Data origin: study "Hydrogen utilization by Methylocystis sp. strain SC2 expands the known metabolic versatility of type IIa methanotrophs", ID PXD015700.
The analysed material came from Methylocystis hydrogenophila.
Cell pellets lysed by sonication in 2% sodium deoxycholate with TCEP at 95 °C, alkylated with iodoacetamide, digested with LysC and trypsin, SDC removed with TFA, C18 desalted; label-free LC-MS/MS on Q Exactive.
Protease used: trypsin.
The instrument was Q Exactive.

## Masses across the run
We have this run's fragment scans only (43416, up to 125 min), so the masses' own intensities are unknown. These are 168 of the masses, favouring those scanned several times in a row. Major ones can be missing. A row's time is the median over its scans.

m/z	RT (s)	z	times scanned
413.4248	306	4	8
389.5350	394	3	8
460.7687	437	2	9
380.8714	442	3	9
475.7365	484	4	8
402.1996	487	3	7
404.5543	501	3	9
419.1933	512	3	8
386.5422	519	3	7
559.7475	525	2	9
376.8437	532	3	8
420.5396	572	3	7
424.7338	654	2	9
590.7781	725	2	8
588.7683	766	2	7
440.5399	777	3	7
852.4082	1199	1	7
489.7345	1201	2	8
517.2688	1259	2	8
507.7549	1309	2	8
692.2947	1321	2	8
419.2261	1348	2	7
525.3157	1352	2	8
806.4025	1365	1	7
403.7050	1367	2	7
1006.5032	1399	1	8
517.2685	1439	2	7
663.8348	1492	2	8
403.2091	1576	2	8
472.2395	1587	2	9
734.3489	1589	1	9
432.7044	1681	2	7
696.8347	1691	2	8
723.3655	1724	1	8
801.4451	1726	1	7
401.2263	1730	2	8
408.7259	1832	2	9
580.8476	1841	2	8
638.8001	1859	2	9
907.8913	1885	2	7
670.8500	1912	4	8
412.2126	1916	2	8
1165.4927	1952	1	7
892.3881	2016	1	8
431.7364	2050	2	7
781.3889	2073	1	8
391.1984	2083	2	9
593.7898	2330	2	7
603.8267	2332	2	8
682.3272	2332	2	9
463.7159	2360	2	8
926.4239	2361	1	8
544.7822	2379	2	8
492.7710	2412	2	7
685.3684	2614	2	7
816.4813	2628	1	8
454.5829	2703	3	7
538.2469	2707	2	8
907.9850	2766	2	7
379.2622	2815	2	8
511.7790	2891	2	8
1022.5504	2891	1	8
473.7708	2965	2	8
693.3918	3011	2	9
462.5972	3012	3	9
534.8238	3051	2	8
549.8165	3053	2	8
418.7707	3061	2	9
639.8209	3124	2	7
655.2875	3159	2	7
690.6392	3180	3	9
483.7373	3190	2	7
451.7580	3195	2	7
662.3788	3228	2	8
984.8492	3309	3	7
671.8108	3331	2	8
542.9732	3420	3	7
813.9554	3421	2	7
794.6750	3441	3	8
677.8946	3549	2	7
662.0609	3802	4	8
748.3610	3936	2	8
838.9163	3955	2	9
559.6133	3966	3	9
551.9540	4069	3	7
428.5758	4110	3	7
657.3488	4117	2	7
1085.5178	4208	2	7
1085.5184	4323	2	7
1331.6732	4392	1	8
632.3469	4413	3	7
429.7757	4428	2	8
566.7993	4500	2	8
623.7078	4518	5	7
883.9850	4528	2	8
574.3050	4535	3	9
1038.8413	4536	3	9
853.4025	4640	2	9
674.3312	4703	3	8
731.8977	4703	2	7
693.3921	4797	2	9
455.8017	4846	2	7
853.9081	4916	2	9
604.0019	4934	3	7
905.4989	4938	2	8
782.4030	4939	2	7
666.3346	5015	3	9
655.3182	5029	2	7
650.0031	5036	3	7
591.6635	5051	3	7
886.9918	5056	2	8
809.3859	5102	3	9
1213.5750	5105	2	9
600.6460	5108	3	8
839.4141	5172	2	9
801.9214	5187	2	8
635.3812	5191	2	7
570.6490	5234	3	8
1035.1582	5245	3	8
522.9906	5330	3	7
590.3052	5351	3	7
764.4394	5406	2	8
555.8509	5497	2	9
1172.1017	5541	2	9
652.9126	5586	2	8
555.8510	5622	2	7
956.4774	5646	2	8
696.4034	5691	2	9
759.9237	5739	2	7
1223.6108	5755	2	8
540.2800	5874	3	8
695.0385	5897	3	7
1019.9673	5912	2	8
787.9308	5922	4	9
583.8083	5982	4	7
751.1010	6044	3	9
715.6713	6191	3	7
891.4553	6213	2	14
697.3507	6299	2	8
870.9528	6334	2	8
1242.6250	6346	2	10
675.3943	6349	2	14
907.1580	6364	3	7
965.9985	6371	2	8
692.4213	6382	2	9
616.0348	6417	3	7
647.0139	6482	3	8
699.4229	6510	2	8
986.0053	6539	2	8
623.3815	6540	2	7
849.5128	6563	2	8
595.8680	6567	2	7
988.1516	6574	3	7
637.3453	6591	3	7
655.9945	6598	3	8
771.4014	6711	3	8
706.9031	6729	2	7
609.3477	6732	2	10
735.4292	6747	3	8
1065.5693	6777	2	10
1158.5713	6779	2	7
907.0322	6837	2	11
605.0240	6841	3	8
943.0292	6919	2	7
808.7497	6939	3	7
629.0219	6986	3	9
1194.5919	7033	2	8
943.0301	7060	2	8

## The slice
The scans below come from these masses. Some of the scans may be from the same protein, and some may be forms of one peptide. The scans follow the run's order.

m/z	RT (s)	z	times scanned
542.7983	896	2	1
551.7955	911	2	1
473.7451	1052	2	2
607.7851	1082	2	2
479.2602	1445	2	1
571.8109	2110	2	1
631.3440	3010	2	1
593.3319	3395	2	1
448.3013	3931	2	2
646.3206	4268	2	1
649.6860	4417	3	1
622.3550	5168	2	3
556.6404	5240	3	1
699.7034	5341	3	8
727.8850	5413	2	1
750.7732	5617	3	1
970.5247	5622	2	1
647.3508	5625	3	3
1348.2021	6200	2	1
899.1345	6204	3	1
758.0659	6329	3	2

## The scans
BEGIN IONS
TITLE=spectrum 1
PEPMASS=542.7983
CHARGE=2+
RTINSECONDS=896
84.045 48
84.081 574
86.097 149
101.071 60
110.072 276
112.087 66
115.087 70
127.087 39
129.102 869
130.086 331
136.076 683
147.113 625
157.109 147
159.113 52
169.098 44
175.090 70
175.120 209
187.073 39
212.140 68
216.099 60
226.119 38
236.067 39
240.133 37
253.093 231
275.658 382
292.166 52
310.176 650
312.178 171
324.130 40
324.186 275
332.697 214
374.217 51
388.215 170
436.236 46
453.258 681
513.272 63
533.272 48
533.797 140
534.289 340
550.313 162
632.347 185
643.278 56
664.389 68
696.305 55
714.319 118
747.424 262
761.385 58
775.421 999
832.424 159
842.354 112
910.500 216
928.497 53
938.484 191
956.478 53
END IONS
Plausible peptides:
#1 RPAGAPPQYK, probability 90%
Assigned peaks:
Imm-Q-NH3	84.045
Imm-K-NH3	84.081
Imm-Q	101.071
Imm-R-NH3	112.087
y1-H2O	129.102
y1-NH3	130.086
Imm-Y	136.076
y1	147.113
PA internal	169.098
PQ internal	226.119
b6^2	275.658
y2-H2O	292.166
y2	310.176
b7^2	324.186
b8^2	388.215
b5-NH3	436.236
b5	453.258
prec-H2O^2	533.797
prec-NH3^2	534.289
b6	550.313
y5	632.347
a8	747.424
b8	775.421
y9	928.497
b9	938.484

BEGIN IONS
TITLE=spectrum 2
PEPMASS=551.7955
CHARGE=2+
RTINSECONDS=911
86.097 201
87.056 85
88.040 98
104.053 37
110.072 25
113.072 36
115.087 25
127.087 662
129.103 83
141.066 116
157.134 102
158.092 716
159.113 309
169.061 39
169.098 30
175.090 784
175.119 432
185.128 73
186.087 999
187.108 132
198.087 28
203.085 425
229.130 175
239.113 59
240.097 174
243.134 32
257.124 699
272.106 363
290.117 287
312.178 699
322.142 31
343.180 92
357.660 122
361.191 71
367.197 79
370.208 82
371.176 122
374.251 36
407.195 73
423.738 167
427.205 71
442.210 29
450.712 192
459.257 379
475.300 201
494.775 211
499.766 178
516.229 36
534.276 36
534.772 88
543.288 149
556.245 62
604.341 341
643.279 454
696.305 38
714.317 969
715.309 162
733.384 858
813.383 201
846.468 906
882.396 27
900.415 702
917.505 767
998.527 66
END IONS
Plausible peptides:
#1 NAALEETAKR, probability 99%
Assigned peaks:
Imm-L/I	86.097
a1	87.056
AL-CO internal	157.134
a2	158.092
b2-NH3	169.061
y1	175.119
AL internal	185.128
b2	186.087
a3	229.130
b3-H2O	239.113
b3-NH3	240.097
LE internal	243.134
b3	257.124
y6^2	367.197
b4	370.208
y3	374.251
y7^2	423.738
y8^2	459.257
y4	475.300
y9^2	494.775
prec-NH3^2	543.288
y5	604.341
y6	733.384
y7	846.468
y8	917.505
Likely also present: AMSVASEDHR (2+), giving b2 203.085, b3 290.117, y2 312.178, y3 427.205, y4 556.245, y5 643.279, y6 714.317, y7 813.383, y8 900.415

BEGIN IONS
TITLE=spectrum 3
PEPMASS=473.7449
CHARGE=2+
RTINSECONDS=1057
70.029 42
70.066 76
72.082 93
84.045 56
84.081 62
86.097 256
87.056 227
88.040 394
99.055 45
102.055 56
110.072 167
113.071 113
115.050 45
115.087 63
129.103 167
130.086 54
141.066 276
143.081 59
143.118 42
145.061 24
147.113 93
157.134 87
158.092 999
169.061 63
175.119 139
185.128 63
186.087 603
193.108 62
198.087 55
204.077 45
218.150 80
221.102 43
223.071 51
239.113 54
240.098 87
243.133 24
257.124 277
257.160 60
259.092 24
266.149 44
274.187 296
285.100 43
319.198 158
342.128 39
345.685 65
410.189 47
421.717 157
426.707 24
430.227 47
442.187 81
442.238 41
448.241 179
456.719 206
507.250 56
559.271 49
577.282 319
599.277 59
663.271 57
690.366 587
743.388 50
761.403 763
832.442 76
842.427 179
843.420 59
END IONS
Relative to scan 2, this peptide measures about 156.10 Da lighter. The peaks in common include that scan's b2 and b3. Shifted by that mass: scan 2's y3 to 218.150 (y2 here), y4 to 319.198 (y3 here), y5 to 448.241 (y4 here), y6 to 577.282 (y5 here), y7 to 690.366 (y6 here).
Plausible peptides:
#1 NAALEETAK, probability 99%
Assigned peaks:
Imm-E-H2O	84.045
Imm-K-NH3	84.081
Imm-L/I	86.097
a1	87.056
Imm-E	102.055
AA-CO internal	115.087
y1-H2O	129.103
y1-NH3	130.086
AA internal	143.081
y1	147.113
AL-CO internal	157.134
a2	158.092
b2-NH3	169.061
AL internal	185.128
b2	186.087
y2	218.150
b3-H2O	239.113
b3-NH3	240.098
LE internal	243.133
b3	257.124
EE internal	259.092
y3	319.198
y6^2	345.685
y4-H2O	430.227
y4	448.241
y5-H2O	559.271
y5	577.282
y6	690.366
y7-H2O	743.388
y7	761.403
y8	832.442

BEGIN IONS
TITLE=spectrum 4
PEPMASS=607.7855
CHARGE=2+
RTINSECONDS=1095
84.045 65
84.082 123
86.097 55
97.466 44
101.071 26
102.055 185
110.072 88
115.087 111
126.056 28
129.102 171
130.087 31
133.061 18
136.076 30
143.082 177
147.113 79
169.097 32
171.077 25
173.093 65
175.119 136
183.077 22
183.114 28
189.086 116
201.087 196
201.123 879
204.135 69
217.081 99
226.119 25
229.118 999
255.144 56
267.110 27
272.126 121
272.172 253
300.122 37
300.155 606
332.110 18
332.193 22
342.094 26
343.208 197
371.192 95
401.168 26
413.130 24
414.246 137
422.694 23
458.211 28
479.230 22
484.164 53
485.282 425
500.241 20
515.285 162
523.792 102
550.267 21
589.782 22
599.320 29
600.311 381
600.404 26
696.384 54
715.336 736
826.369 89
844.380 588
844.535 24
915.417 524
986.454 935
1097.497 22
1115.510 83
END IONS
Plausible peptides: unknown

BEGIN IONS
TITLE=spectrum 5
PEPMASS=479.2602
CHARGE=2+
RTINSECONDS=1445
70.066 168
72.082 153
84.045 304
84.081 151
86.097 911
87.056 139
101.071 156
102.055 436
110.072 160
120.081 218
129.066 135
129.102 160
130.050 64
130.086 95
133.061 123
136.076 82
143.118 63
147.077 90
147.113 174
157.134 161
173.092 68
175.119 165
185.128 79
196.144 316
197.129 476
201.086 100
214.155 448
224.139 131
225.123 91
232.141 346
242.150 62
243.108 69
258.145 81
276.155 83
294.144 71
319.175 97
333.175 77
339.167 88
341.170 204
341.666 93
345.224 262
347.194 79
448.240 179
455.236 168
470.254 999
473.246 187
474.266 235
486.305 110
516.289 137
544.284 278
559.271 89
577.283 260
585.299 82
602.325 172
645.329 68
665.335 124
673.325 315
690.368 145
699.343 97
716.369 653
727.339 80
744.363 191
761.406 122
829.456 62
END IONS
Plausible peptides:
#1 QINQELGR, probability 99%
Assigned peaks:
Imm-E-H2O	84.045
Imm-L/I	86.097
Imm-N	87.056
a1	101.071
Imm-E	102.055
y1	175.119
a2	214.155
b2-H2O	224.139
b2-NH3	225.123
y2	232.141
b2	242.150
NQ internal	243.108
b3-NH3	339.167
y3	345.224
prec-H2O^2	470.254
y4	474.266
y5-NH3	585.299
y5	602.325
y6-NH3	699.343
y6	716.369
y7	829.456

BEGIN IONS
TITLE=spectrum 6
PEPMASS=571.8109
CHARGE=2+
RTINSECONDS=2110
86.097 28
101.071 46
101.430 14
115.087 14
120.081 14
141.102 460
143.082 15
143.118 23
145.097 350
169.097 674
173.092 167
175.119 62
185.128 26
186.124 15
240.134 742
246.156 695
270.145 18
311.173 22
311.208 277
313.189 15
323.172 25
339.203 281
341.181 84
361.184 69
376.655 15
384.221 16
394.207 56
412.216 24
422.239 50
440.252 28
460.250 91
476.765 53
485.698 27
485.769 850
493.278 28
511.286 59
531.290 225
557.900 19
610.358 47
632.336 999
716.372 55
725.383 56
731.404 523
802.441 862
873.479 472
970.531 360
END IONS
Plausible peptides:
#1 TAPAAVTAVDAR, probability 99%
Assigned peaks:
AA-CO internal	115.087
AP-CO internal	141.102
AA internal	143.082
a2	145.097
AP internal	169.097
b2	173.092
y1	175.119
APA internal	240.134
y2	246.156
b3	270.145
APAA internal	311.173
a4	313.189
b4-H2O	323.172
PAAV internal	339.203
b4	341.181
y3	361.184
a5	384.221
b5-H2O	394.207
b5	412.216
PAAVT internal	440.252
y4	460.250
y10-H2O^2	476.765
y10^2	485.769
b6-H2O	493.278
b6	511.286
y5	531.290
y6	632.336
y7	731.404
y8	802.441
y9	873.479
y10	970.531

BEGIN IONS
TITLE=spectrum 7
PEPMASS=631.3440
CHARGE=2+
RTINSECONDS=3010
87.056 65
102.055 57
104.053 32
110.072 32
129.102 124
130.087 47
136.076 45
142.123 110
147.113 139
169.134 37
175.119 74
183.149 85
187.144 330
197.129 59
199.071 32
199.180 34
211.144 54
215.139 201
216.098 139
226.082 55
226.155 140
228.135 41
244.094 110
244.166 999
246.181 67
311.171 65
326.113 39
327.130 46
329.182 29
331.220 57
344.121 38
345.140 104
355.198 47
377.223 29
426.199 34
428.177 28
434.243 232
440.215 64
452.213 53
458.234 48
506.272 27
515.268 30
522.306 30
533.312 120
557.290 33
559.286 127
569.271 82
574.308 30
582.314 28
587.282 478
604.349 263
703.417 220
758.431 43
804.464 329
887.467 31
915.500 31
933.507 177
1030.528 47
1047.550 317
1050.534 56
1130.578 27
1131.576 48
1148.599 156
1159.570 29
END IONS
Plausible peptides:
#1 ITNETVAVGMVK, probability 99%
Assigned peaks:
Imm-N	87.056
Imm-E	102.055
Imm-M	104.053
y1-H2O	129.102
y1-NH3	130.087
y1	147.113
a2	187.144
b2-H2O	197.129
b2	215.139
TN internal	216.098
NE-H2O internal	226.082
AVG internal	228.135
NE internal	244.094
y2	246.181
b3-H2O	311.171
TNE-H2O internal	327.130
b3	329.182
TNE internal	345.140
y3	377.223
y4	434.243
b4-H2O	440.215
y5	533.312
y6	604.349
y7	703.417
y8	804.464
y9-H2O	915.500
y9	933.507
y10-NH3	1030.528
y10	1047.550
y11-H2O	1130.578
y11-NH3	1131.576
y11	1148.599
Likely also present: PLYEHVYLAR (2+), giving y1 175.119, b2 211.144, y4 522.306, y6 758.431, y7 887.467, y8 1050.534

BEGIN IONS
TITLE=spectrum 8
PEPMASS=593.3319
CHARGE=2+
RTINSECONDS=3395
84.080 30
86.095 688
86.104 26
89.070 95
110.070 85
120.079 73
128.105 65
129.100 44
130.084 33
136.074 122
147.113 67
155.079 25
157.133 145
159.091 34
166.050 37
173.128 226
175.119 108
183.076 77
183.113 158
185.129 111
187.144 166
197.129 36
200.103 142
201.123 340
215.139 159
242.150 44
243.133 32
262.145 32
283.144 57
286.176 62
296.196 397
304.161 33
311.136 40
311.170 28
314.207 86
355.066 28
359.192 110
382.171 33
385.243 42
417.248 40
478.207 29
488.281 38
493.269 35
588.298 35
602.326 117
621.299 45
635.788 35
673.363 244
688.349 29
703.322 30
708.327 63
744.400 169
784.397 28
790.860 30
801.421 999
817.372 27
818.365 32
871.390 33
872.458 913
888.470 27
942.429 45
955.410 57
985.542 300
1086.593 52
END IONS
Plausible peptides:
#1 VTIAGAANALER, probability 99%
Assigned peaks:
Imm-L/I	86.095
IA-CO internal	157.133
a2	173.128
y1	175.119
b2-H2O	183.113
IA internal	185.129
TI-CO internal	187.144
TI-H2O internal	197.129
AGA internal	200.103
b2	201.123
TI internal	215.139
IAG internal	242.150
LE internal	243.133
TIA internal	286.176
b3-H2O	296.196
y2	304.161
b3	314.207
b4	385.243
y3	417.248
y4	488.281
y10^2	493.269
y5	602.326
y6	673.363
y7	744.400
y8-NH3	784.397
y8	801.421
y9	872.458
y10	985.542
y11	1086.593

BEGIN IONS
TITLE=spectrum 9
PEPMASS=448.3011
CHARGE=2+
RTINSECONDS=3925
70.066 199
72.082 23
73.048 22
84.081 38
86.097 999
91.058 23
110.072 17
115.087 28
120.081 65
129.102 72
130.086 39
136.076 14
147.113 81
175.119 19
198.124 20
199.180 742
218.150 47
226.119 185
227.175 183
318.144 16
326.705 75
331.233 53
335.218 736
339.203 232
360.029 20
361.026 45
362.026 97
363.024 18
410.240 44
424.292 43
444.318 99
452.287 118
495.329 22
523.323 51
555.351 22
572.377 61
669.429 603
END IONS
Plausible peptides:
#1 LLPQLIAK, probability 99%
Assigned peaks:
Imm-P	70.066
Imm-K-NH3	84.081
Imm-L/I	86.097
y1-H2O	129.102
y1-NH3	130.086
y1	147.113
PQ-CO internal	198.124
a2	199.180
y2	218.150
PQ internal	226.119
b2	227.175
y6-NH3^2	326.705
y3	331.233
y6^2	335.218
LPQ internal	339.203
a4	424.292
y4	444.318
b4	452.287
PQLIA internal	523.323
y5-NH3	555.351
y5	572.377
y6	669.429

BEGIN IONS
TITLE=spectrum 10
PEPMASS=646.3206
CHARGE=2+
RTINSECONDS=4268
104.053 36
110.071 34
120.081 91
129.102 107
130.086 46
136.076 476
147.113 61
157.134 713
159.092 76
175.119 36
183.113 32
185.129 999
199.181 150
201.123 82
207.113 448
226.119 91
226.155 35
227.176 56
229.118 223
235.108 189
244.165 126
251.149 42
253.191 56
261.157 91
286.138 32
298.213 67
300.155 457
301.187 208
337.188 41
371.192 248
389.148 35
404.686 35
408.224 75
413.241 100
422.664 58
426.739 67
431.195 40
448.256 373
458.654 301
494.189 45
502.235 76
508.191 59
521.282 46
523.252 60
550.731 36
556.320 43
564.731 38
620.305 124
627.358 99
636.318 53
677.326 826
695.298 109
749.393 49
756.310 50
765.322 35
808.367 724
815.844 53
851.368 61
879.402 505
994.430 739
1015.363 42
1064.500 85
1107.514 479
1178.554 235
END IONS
Plausible peptides:
#1 IALDAMGGDFGPK, probability 99%
Assigned peaks:
Imm-M	104.053
Imm-F	120.081
y1-H2O	129.102
y1-NH3	130.086
y1	147.113
a2	157.134
b2	185.129
LD-CO internal	201.123
y2-H2O	226.155
LD internal	229.118
y2	244.165
b3	298.213
ALD internal	300.155
y3	301.187
ALDA internal	371.192
y8^2	404.686
b4	413.241
LDAM internal	431.195
y4	448.256
y6	620.305
y7	677.326
y8	808.367
y9	879.402
y10	994.430
y11	1107.514
y12	1178.554

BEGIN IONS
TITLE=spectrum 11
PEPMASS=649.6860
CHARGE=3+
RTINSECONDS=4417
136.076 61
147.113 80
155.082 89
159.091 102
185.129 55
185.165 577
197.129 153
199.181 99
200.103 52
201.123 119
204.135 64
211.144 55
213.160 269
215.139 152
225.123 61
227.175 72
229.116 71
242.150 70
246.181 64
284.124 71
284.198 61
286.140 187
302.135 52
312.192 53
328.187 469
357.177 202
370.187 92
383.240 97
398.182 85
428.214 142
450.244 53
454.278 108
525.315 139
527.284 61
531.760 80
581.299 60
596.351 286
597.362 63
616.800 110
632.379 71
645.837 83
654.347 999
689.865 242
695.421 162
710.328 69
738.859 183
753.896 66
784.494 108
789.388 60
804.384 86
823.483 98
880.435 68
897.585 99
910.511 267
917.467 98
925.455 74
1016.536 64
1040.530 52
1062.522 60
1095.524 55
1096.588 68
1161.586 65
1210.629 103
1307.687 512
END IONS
Plausible peptides:
#1 IVDLGAAPGGWSQVAAAHVK, probability 99%
Assigned peaks:
y1	147.113
PG internal	155.082
Imm-W	159.091
a2	185.165
GAA internal	200.103
DL-CO internal	201.123
b2	213.160
DL internal	229.116
LGA internal	242.150
y2	246.181
DLG internal	286.140
b3	328.187
DLGA internal	357.177
y3	383.240
PGGW internal	398.182
y4	454.278
y5	525.315
y6	596.351
y13-NH3^2	645.837
y13^2	654.347
y14^2	689.865
y7	695.421
y16^2	753.896
y8	823.483
y9	910.511
y10	1096.588
y12	1210.629
y13	1307.687

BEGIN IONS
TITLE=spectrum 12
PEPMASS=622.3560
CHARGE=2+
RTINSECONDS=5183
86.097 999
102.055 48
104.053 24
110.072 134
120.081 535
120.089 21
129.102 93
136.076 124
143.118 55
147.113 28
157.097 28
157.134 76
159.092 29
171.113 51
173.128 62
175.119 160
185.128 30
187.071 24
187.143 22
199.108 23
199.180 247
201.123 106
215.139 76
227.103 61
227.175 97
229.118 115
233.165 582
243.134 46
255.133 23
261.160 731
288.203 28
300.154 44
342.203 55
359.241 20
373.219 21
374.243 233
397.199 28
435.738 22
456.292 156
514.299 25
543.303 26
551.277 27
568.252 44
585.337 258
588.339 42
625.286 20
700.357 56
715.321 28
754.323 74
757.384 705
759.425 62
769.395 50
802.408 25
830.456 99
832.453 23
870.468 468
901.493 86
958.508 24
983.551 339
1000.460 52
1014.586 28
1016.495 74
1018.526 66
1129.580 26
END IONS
Plausible peptides:
#1 FLLIGDEPAIR, probability 99%
Assigned peaks:
Imm-L/I	86.097
Imm-E	102.055
Imm-F	120.081
IG-CO internal	143.118
AI-CO internal	157.134
IG internal	171.113
y1	175.119
AI internal	185.128
EP-CO internal	199.108
LL-CO internal	199.180
EP internal	227.103
LL internal	227.175
a2	233.165
b2	261.160
y2	288.203
y3	359.241
b3	374.243
y8^2	435.738
y4	456.292
y5	585.337
y6	700.357
y7	757.384
y8	870.468
y9	983.551

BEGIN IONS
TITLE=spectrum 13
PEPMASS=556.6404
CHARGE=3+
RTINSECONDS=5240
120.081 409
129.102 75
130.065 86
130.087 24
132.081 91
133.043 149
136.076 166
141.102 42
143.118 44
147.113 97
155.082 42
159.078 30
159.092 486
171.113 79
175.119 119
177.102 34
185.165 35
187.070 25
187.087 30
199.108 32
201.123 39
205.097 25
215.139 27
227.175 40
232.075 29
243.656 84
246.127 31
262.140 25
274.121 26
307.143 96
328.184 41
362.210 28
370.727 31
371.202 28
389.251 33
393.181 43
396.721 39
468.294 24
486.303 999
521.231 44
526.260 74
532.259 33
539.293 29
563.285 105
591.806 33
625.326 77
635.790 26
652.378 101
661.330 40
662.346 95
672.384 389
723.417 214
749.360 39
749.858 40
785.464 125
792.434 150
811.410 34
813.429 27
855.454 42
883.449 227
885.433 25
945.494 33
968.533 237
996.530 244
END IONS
Plausible peptides:
#1 VDRPALAC(cam)LWPTLR, probability 99%
Assigned peaks:
Imm-C(cam)	133.043
Imm-W	159.092
PT-CO internal	171.113
y1	175.119
b3-H2O^2	177.102
PT internal	199.108
TL internal	215.139
AC(cam) internal	232.075
y4^2	243.656
C(cam)L-CO internal	246.127
C(cam)L internal	274.121
y5-NH3^2	328.184
b7^2	362.210
b3	371.202
y3	389.251
y4-H2O	468.294
y4	486.303
b5	539.293
b10^2	591.806
b6	652.378
y5	672.384
b7	723.417
y6	785.464
a8	855.454
b8	883.449
y7	945.494
a9	968.533
b9	996.530

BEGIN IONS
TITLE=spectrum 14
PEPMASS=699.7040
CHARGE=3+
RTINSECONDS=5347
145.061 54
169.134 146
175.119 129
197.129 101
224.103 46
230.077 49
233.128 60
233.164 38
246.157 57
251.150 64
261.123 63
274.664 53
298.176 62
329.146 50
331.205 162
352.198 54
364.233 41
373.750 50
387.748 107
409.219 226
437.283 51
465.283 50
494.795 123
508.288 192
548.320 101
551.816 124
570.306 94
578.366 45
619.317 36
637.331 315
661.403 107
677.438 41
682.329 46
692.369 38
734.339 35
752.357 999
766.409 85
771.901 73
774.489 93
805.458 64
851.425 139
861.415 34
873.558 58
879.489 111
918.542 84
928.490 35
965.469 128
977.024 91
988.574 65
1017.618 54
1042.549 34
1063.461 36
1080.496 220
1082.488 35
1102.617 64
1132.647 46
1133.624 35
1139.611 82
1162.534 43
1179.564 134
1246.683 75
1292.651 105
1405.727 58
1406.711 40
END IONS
Plausible peptides: unknown

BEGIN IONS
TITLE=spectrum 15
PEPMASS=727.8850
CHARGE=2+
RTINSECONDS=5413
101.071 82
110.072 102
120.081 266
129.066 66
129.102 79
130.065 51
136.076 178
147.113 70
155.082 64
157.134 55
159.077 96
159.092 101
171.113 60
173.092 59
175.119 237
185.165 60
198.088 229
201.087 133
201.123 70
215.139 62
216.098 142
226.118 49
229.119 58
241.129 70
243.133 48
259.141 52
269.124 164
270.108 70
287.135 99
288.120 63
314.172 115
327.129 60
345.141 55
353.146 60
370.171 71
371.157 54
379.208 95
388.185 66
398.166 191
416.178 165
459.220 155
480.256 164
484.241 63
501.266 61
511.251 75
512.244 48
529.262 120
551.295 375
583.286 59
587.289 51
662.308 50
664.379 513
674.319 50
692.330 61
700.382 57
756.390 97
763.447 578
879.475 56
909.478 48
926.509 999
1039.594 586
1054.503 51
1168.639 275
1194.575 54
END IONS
Plausible peptides:
#1 AGSAELYVLATGFR, probability 99%
Assigned peaks:
a2	101.071
Imm-F	120.081
b2	129.066
Imm-Y	136.076
AT-H2O internal	155.082
SA internal	159.077
AT internal	173.092
y1	175.119
b3-H2O	198.088
AE internal	201.087
EL-CO internal	215.139
b3	216.098
EL internal	243.133
a4	259.141
b4-H2O	269.124
SAE-H2O internal	270.108
b4	287.135
SAE internal	288.120
AEL internal	314.172
GSAE internal	345.141
y3	379.208
a5	388.185
b5-H2O	398.166
b5	416.178
y4	480.256
a6	501.266
b6-H2O	511.251
b6	529.262
y5	551.295
y6	664.379
b7-H2O	674.319
b7	692.330
y7	763.447
y8-NH3	909.478
y8	926.509
y9	1039.594
y10	1168.639

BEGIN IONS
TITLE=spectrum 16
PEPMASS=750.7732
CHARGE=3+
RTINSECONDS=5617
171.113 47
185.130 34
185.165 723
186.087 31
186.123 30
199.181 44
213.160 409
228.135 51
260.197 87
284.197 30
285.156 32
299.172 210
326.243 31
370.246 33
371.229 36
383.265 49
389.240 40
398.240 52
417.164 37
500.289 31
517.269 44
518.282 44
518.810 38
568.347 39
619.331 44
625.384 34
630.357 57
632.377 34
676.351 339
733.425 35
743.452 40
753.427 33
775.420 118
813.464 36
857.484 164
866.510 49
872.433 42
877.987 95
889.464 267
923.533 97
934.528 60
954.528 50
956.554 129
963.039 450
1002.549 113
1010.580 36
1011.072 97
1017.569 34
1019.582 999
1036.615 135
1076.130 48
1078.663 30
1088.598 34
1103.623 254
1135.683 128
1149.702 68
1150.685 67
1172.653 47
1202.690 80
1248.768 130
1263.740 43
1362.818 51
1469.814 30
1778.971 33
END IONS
Plausible peptides:
#1 VILGLERPTVGLLNVGTEEIK, probability 99%
Assigned peaks:
LG internal	171.113
a2	185.165
b2	213.160
LN internal	228.135
y2	260.197
ILG internal	284.197
b3	326.243
y3-H2O	371.229
b4	383.265
y3	389.240
GLLN internal	398.240
GTEE internal	417.164
y4	518.282
b11^2	568.347
y5	619.331
y6	676.351
y7	775.420
y15^2	813.464
y8-NH3	872.433
y16^2	877.987
y8	889.464
y17^2	934.528
y18-NH3^2	954.528
y18^2	963.039
y9	1002.549
y19-H2O^2	1010.580
y19-NH3^2	1011.072
y19^2	1019.582
y20^2	1076.130
b10	1078.663
b11	1135.683
y11	1172.653
b12	1248.768
y14	1469.814

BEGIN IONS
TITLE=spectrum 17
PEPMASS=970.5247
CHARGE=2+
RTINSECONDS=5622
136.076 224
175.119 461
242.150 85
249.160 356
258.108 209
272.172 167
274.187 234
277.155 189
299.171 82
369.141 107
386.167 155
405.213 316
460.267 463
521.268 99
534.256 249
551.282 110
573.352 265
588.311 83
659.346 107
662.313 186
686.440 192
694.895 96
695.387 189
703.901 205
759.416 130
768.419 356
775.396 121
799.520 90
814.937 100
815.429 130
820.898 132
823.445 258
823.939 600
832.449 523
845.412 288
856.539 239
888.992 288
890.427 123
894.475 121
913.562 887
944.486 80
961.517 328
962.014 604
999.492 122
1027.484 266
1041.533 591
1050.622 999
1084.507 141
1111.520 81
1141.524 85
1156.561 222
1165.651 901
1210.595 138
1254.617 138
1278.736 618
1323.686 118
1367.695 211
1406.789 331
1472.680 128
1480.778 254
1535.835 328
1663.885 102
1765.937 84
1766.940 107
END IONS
Plausible peptides:
#1 YLQEQLDHGGLLLWVR, probability 99%
Assigned peaks:
Imm-Y	136.076
y1	175.119
LQ internal	242.150
a2	249.160
QE internal	258.108
y2	274.187
b2	277.155
QEQ internal	386.167
b3	405.213
y3	460.267
b4	534.256
y4	573.352
b5	662.313
y5	686.440
y12-H2O^2	694.895
y12-NH3^2	695.387
y12^2	703.901
y13-H2O^2	759.416
y13^2	768.419
b6	775.396
y6	799.520
y14-H2O^2	823.445
y14-NH3^2	823.939
y14^2	832.449
y7	856.539
y15^2	888.992
b7	890.427
y8	913.562
prec-H2O^2	961.517
prec-NH3^2	962.014
a8	999.492
b8	1027.484
y9	1050.622
b9	1084.507
b10	1141.524
y10	1165.651
b11	1254.617
y11	1278.736
b12	1367.695
y12	1406.789
b13	1480.778
y13	1535.835
y14	1663.885
b15	1765.937
b15 M+1	1766.940
Likely also present: NKLEGPEIDDVILGC(cam)VDPVGEAGGDIAR (3+), giving y6 588.311, y7 659.346, y9 845.412, y10 944.486, y11 1041.533, b10 1111.520, y12 1156.561, b11 1210.595, b12 1323.686, y15 1472.680

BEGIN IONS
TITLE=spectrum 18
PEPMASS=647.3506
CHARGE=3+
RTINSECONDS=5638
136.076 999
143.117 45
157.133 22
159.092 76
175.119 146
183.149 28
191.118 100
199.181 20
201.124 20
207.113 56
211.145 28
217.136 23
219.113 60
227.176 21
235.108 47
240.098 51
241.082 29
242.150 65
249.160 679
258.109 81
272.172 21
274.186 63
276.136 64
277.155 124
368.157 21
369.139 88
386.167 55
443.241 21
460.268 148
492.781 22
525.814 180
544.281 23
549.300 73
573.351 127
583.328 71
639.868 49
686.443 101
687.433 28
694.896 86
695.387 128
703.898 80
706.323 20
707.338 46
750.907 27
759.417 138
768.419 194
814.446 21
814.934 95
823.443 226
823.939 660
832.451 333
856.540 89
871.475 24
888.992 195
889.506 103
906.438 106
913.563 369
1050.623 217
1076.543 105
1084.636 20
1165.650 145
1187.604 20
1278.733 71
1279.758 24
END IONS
Same neutral mass as scan 17, at another charge and at about the same time. The peaks in common include scan 17's y8, y9, y10, y11, y12^2, y13^2, y14^2 and y15^2.
Plausible peptides:
#1 YLQEQLDHGGLLLWVR, probability 99%
Assigned peaks:
Imm-Y	136.076
Imm-W	159.092
y1	175.119
LL-CO internal	199.181
LL internal	227.176
QE-H2O internal	240.098
LQ internal	242.150
a2	249.160
QE internal	258.109
y2	274.186
b2	277.155
QEQ-H2O internal	368.157
QEQ internal	386.167
y3-NH3	443.241
y3	460.268
y9^2	525.814
y4	573.351
y10^2	583.328
y11^2	639.868
y12-H2O^2	694.896
y12-NH3^2	695.387
y12^2	703.898
y13-H2O^2	759.417
y13^2	768.419
y14-H2O^2	823.443
y14-NH3^2	823.939
y14^2	832.451
y7	856.540
y15^2	888.992
y8	913.563
y9	1050.623
y10	1165.650
y11	1278.733

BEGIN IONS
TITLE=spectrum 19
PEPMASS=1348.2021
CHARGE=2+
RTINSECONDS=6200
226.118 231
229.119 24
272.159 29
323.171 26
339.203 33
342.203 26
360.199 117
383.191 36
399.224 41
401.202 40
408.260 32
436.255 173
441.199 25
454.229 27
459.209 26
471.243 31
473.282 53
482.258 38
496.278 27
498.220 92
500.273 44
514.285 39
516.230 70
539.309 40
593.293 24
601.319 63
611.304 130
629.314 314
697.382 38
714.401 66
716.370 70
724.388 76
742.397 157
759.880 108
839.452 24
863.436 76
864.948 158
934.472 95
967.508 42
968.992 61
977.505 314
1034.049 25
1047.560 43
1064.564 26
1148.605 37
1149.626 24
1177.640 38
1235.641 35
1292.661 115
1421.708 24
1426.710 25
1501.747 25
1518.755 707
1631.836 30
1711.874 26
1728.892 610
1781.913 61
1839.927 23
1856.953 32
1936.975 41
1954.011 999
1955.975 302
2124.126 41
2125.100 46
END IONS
Plausible peptides:
#1 IDIETGLPQPLPEGSTLAFNEIGGAR, probability 99%
Assigned peaks:
PQ internal	226.118
b2	229.119
TGL internal	272.159
PQP internal	323.171
LPQ internal	339.203
b3	342.203
y4	360.199
IETG internal	401.202
LPQP internal	436.255
DIET internal	459.209
b4	471.243
y5	473.282
a6	601.319
b6-H2O	611.304
b6	629.314
a7	714.401
y7	716.370
b7-H2O	724.388
b7	742.397
y15^2	759.880
b8	839.452
y8	863.436
y17^2	864.948
y9	934.472
b9	967.508
y19-NH3^2	968.992
y19^2	977.505
y20^2	1034.049
y10	1047.560
b10	1064.564
y11	1148.605
b11	1177.640
y12	1235.641
y13	1292.661
y14	1421.708
y15	1518.755
y16	1631.836
y17-NH3	1711.874
y17	1728.892
y18-NH3	1839.927
y18	1856.953
y19-NH3	1936.975
y19	1954.011
y21	2124.126

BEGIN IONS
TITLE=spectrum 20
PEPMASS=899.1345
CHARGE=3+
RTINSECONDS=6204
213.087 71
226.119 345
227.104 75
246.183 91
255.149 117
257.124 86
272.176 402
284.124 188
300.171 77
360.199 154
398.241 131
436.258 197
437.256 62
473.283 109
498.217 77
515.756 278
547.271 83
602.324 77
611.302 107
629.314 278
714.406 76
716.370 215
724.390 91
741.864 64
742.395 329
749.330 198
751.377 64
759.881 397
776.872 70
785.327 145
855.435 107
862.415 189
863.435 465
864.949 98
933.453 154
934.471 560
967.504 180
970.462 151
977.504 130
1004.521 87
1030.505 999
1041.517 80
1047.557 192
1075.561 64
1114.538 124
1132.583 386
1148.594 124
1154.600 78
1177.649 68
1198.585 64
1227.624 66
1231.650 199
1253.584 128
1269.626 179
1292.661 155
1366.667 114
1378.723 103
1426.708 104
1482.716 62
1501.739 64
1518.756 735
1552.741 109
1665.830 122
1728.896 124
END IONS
The same neutral mass as scan 19, at another charge and at about the same time. The peaks in common include scan 19's y10, y11, y13, y15, y15^2, y17, y17^2 and y19^2.
Plausible peptides:
#1 IDIETGLPQPLPEGSTLAFNEIGGAR, probability 99%
Assigned peaks:
PQ internal	226.119
PE internal	227.104
PEG internal	284.124
y4	360.199
LPQP internal	436.258
y5	473.283
y6	602.324
b6-H2O	611.302
b6	629.314
a7	714.406
y7	716.370
b7-H2O	724.390
b7	742.395
y15-NH3^2	751.377
y15^2	759.881
y8	863.435
y17^2	864.949
y9	934.471
b9	967.504
y19^2	977.504
y10	1047.557
y11	1148.594
b11	1177.649
y13	1292.661
y15-NH3	1501.739
y15	1518.756
y17	1728.896

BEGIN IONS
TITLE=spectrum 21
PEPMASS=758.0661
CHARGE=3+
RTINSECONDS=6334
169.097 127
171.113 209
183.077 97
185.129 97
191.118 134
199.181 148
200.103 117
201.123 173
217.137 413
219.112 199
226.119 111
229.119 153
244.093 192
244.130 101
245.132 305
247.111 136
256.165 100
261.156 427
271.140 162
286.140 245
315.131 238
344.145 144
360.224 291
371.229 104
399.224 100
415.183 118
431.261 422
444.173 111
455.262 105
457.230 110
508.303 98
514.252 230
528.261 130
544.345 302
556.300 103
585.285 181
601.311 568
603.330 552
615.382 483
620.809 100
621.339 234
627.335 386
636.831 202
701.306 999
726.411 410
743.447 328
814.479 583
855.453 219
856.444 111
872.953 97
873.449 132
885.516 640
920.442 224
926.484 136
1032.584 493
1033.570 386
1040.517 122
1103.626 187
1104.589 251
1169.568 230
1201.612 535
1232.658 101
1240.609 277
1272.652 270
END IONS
Plausible peptides: no confident match

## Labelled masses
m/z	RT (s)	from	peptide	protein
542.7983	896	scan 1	RPAGAPPQYK	1-acyl-sn-glycerol-3-phosphate acyltransferase (A0A3G8M377)
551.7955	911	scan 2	NAALEETAKR	General stress protein 17M-like domain-containing protein (A0ABX6EK37)
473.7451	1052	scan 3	NAALEETAK	General stress protein 17M-like domain-containing protein (A0ABX6EK37)
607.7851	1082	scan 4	no label	-
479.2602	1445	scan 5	QINQELGR	1-acyl-sn-glycerol-3-phosphate acyltransferase (A0A3G8M377)
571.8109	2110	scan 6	TAPAAVTAVDAR	cysN
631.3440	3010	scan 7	ITNETVAVGMVK	cysN
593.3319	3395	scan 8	VTIAGAANALER	plsX
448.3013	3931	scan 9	LLPQLIAK	1-acyl-sn-glycerol-3-phosphate acyltransferase (A0A3G8M377)
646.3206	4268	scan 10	IALDAMGGDFGPK	plsX
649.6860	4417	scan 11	IVDLGAAPGGWSQVAAAHVK	rlmE
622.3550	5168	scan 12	FLLIGDEPAIR	plsX
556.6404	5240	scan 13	VDRPALAC(cam)LWPTLR	plsX
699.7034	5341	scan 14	no label	-
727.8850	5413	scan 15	AGSAELYVLATGFR	rlmE
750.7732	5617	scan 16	VILGLERPTVGLLNVGTEEIK	plsX
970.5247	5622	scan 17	YLQEQLDHGGLLLWVR	General stress protein 17M-like domain-containing protein (A0ABX6EK37)
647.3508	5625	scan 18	YLQEQLDHGGLLLWVR	General stress protein 17M-like domain-containing protein (A0ABX6EK37)
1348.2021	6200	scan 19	IDIETGLPQPLPEGSTLAFNEIGGAR	cysN
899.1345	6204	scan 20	IDIETGLPQPLPEGSTLAFNEIGGAR	cysN
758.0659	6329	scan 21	no label	-

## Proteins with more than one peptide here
- Scans 1, 5 and 9: 3 peptides of 1-acyl-sn-glycerol-3-phosphate acyltransferase (EHO51_06380, A0A3G8M377, Methylocystis rosea). These scans cover residues 33-40, 127-134 and 154-163 of its 262 residues.
- Scans 2, 3, 17 and 18: 3 peptides of General stress protein 17M-like domain-containing protein (F7D13_12020, A0ABX6EK37, Methylocystis rosea). These scans cover residues 139-154 and 157-166 of its 186 residues.
- Scans 6, 7, 19 and 20: 3 peptides of Sulfate adenylyltransferase subunit 1 (cysN, A0A3G8M5G0, Methylocystis rosea). These scans cover residues 358-395 and 422-433 of its 542 residues.
- Scans 8, 10, 12, 13 and 16: 5 peptides of Phosphate acyltransferase (plsX, A0ABX6EDW7, Methylocystis rosea). These scans cover residues 7-31, 37-47, 126-139 and 171-191 of its 358 residues.
- Scans 11 and 15: 2 peptides of Ribosomal RNA large subunit methyltransferase E (rlmE, A0ABX6EI63, Methylocystis rosea). These scans cover residues 72-91 and 214-227 of its 232 residues.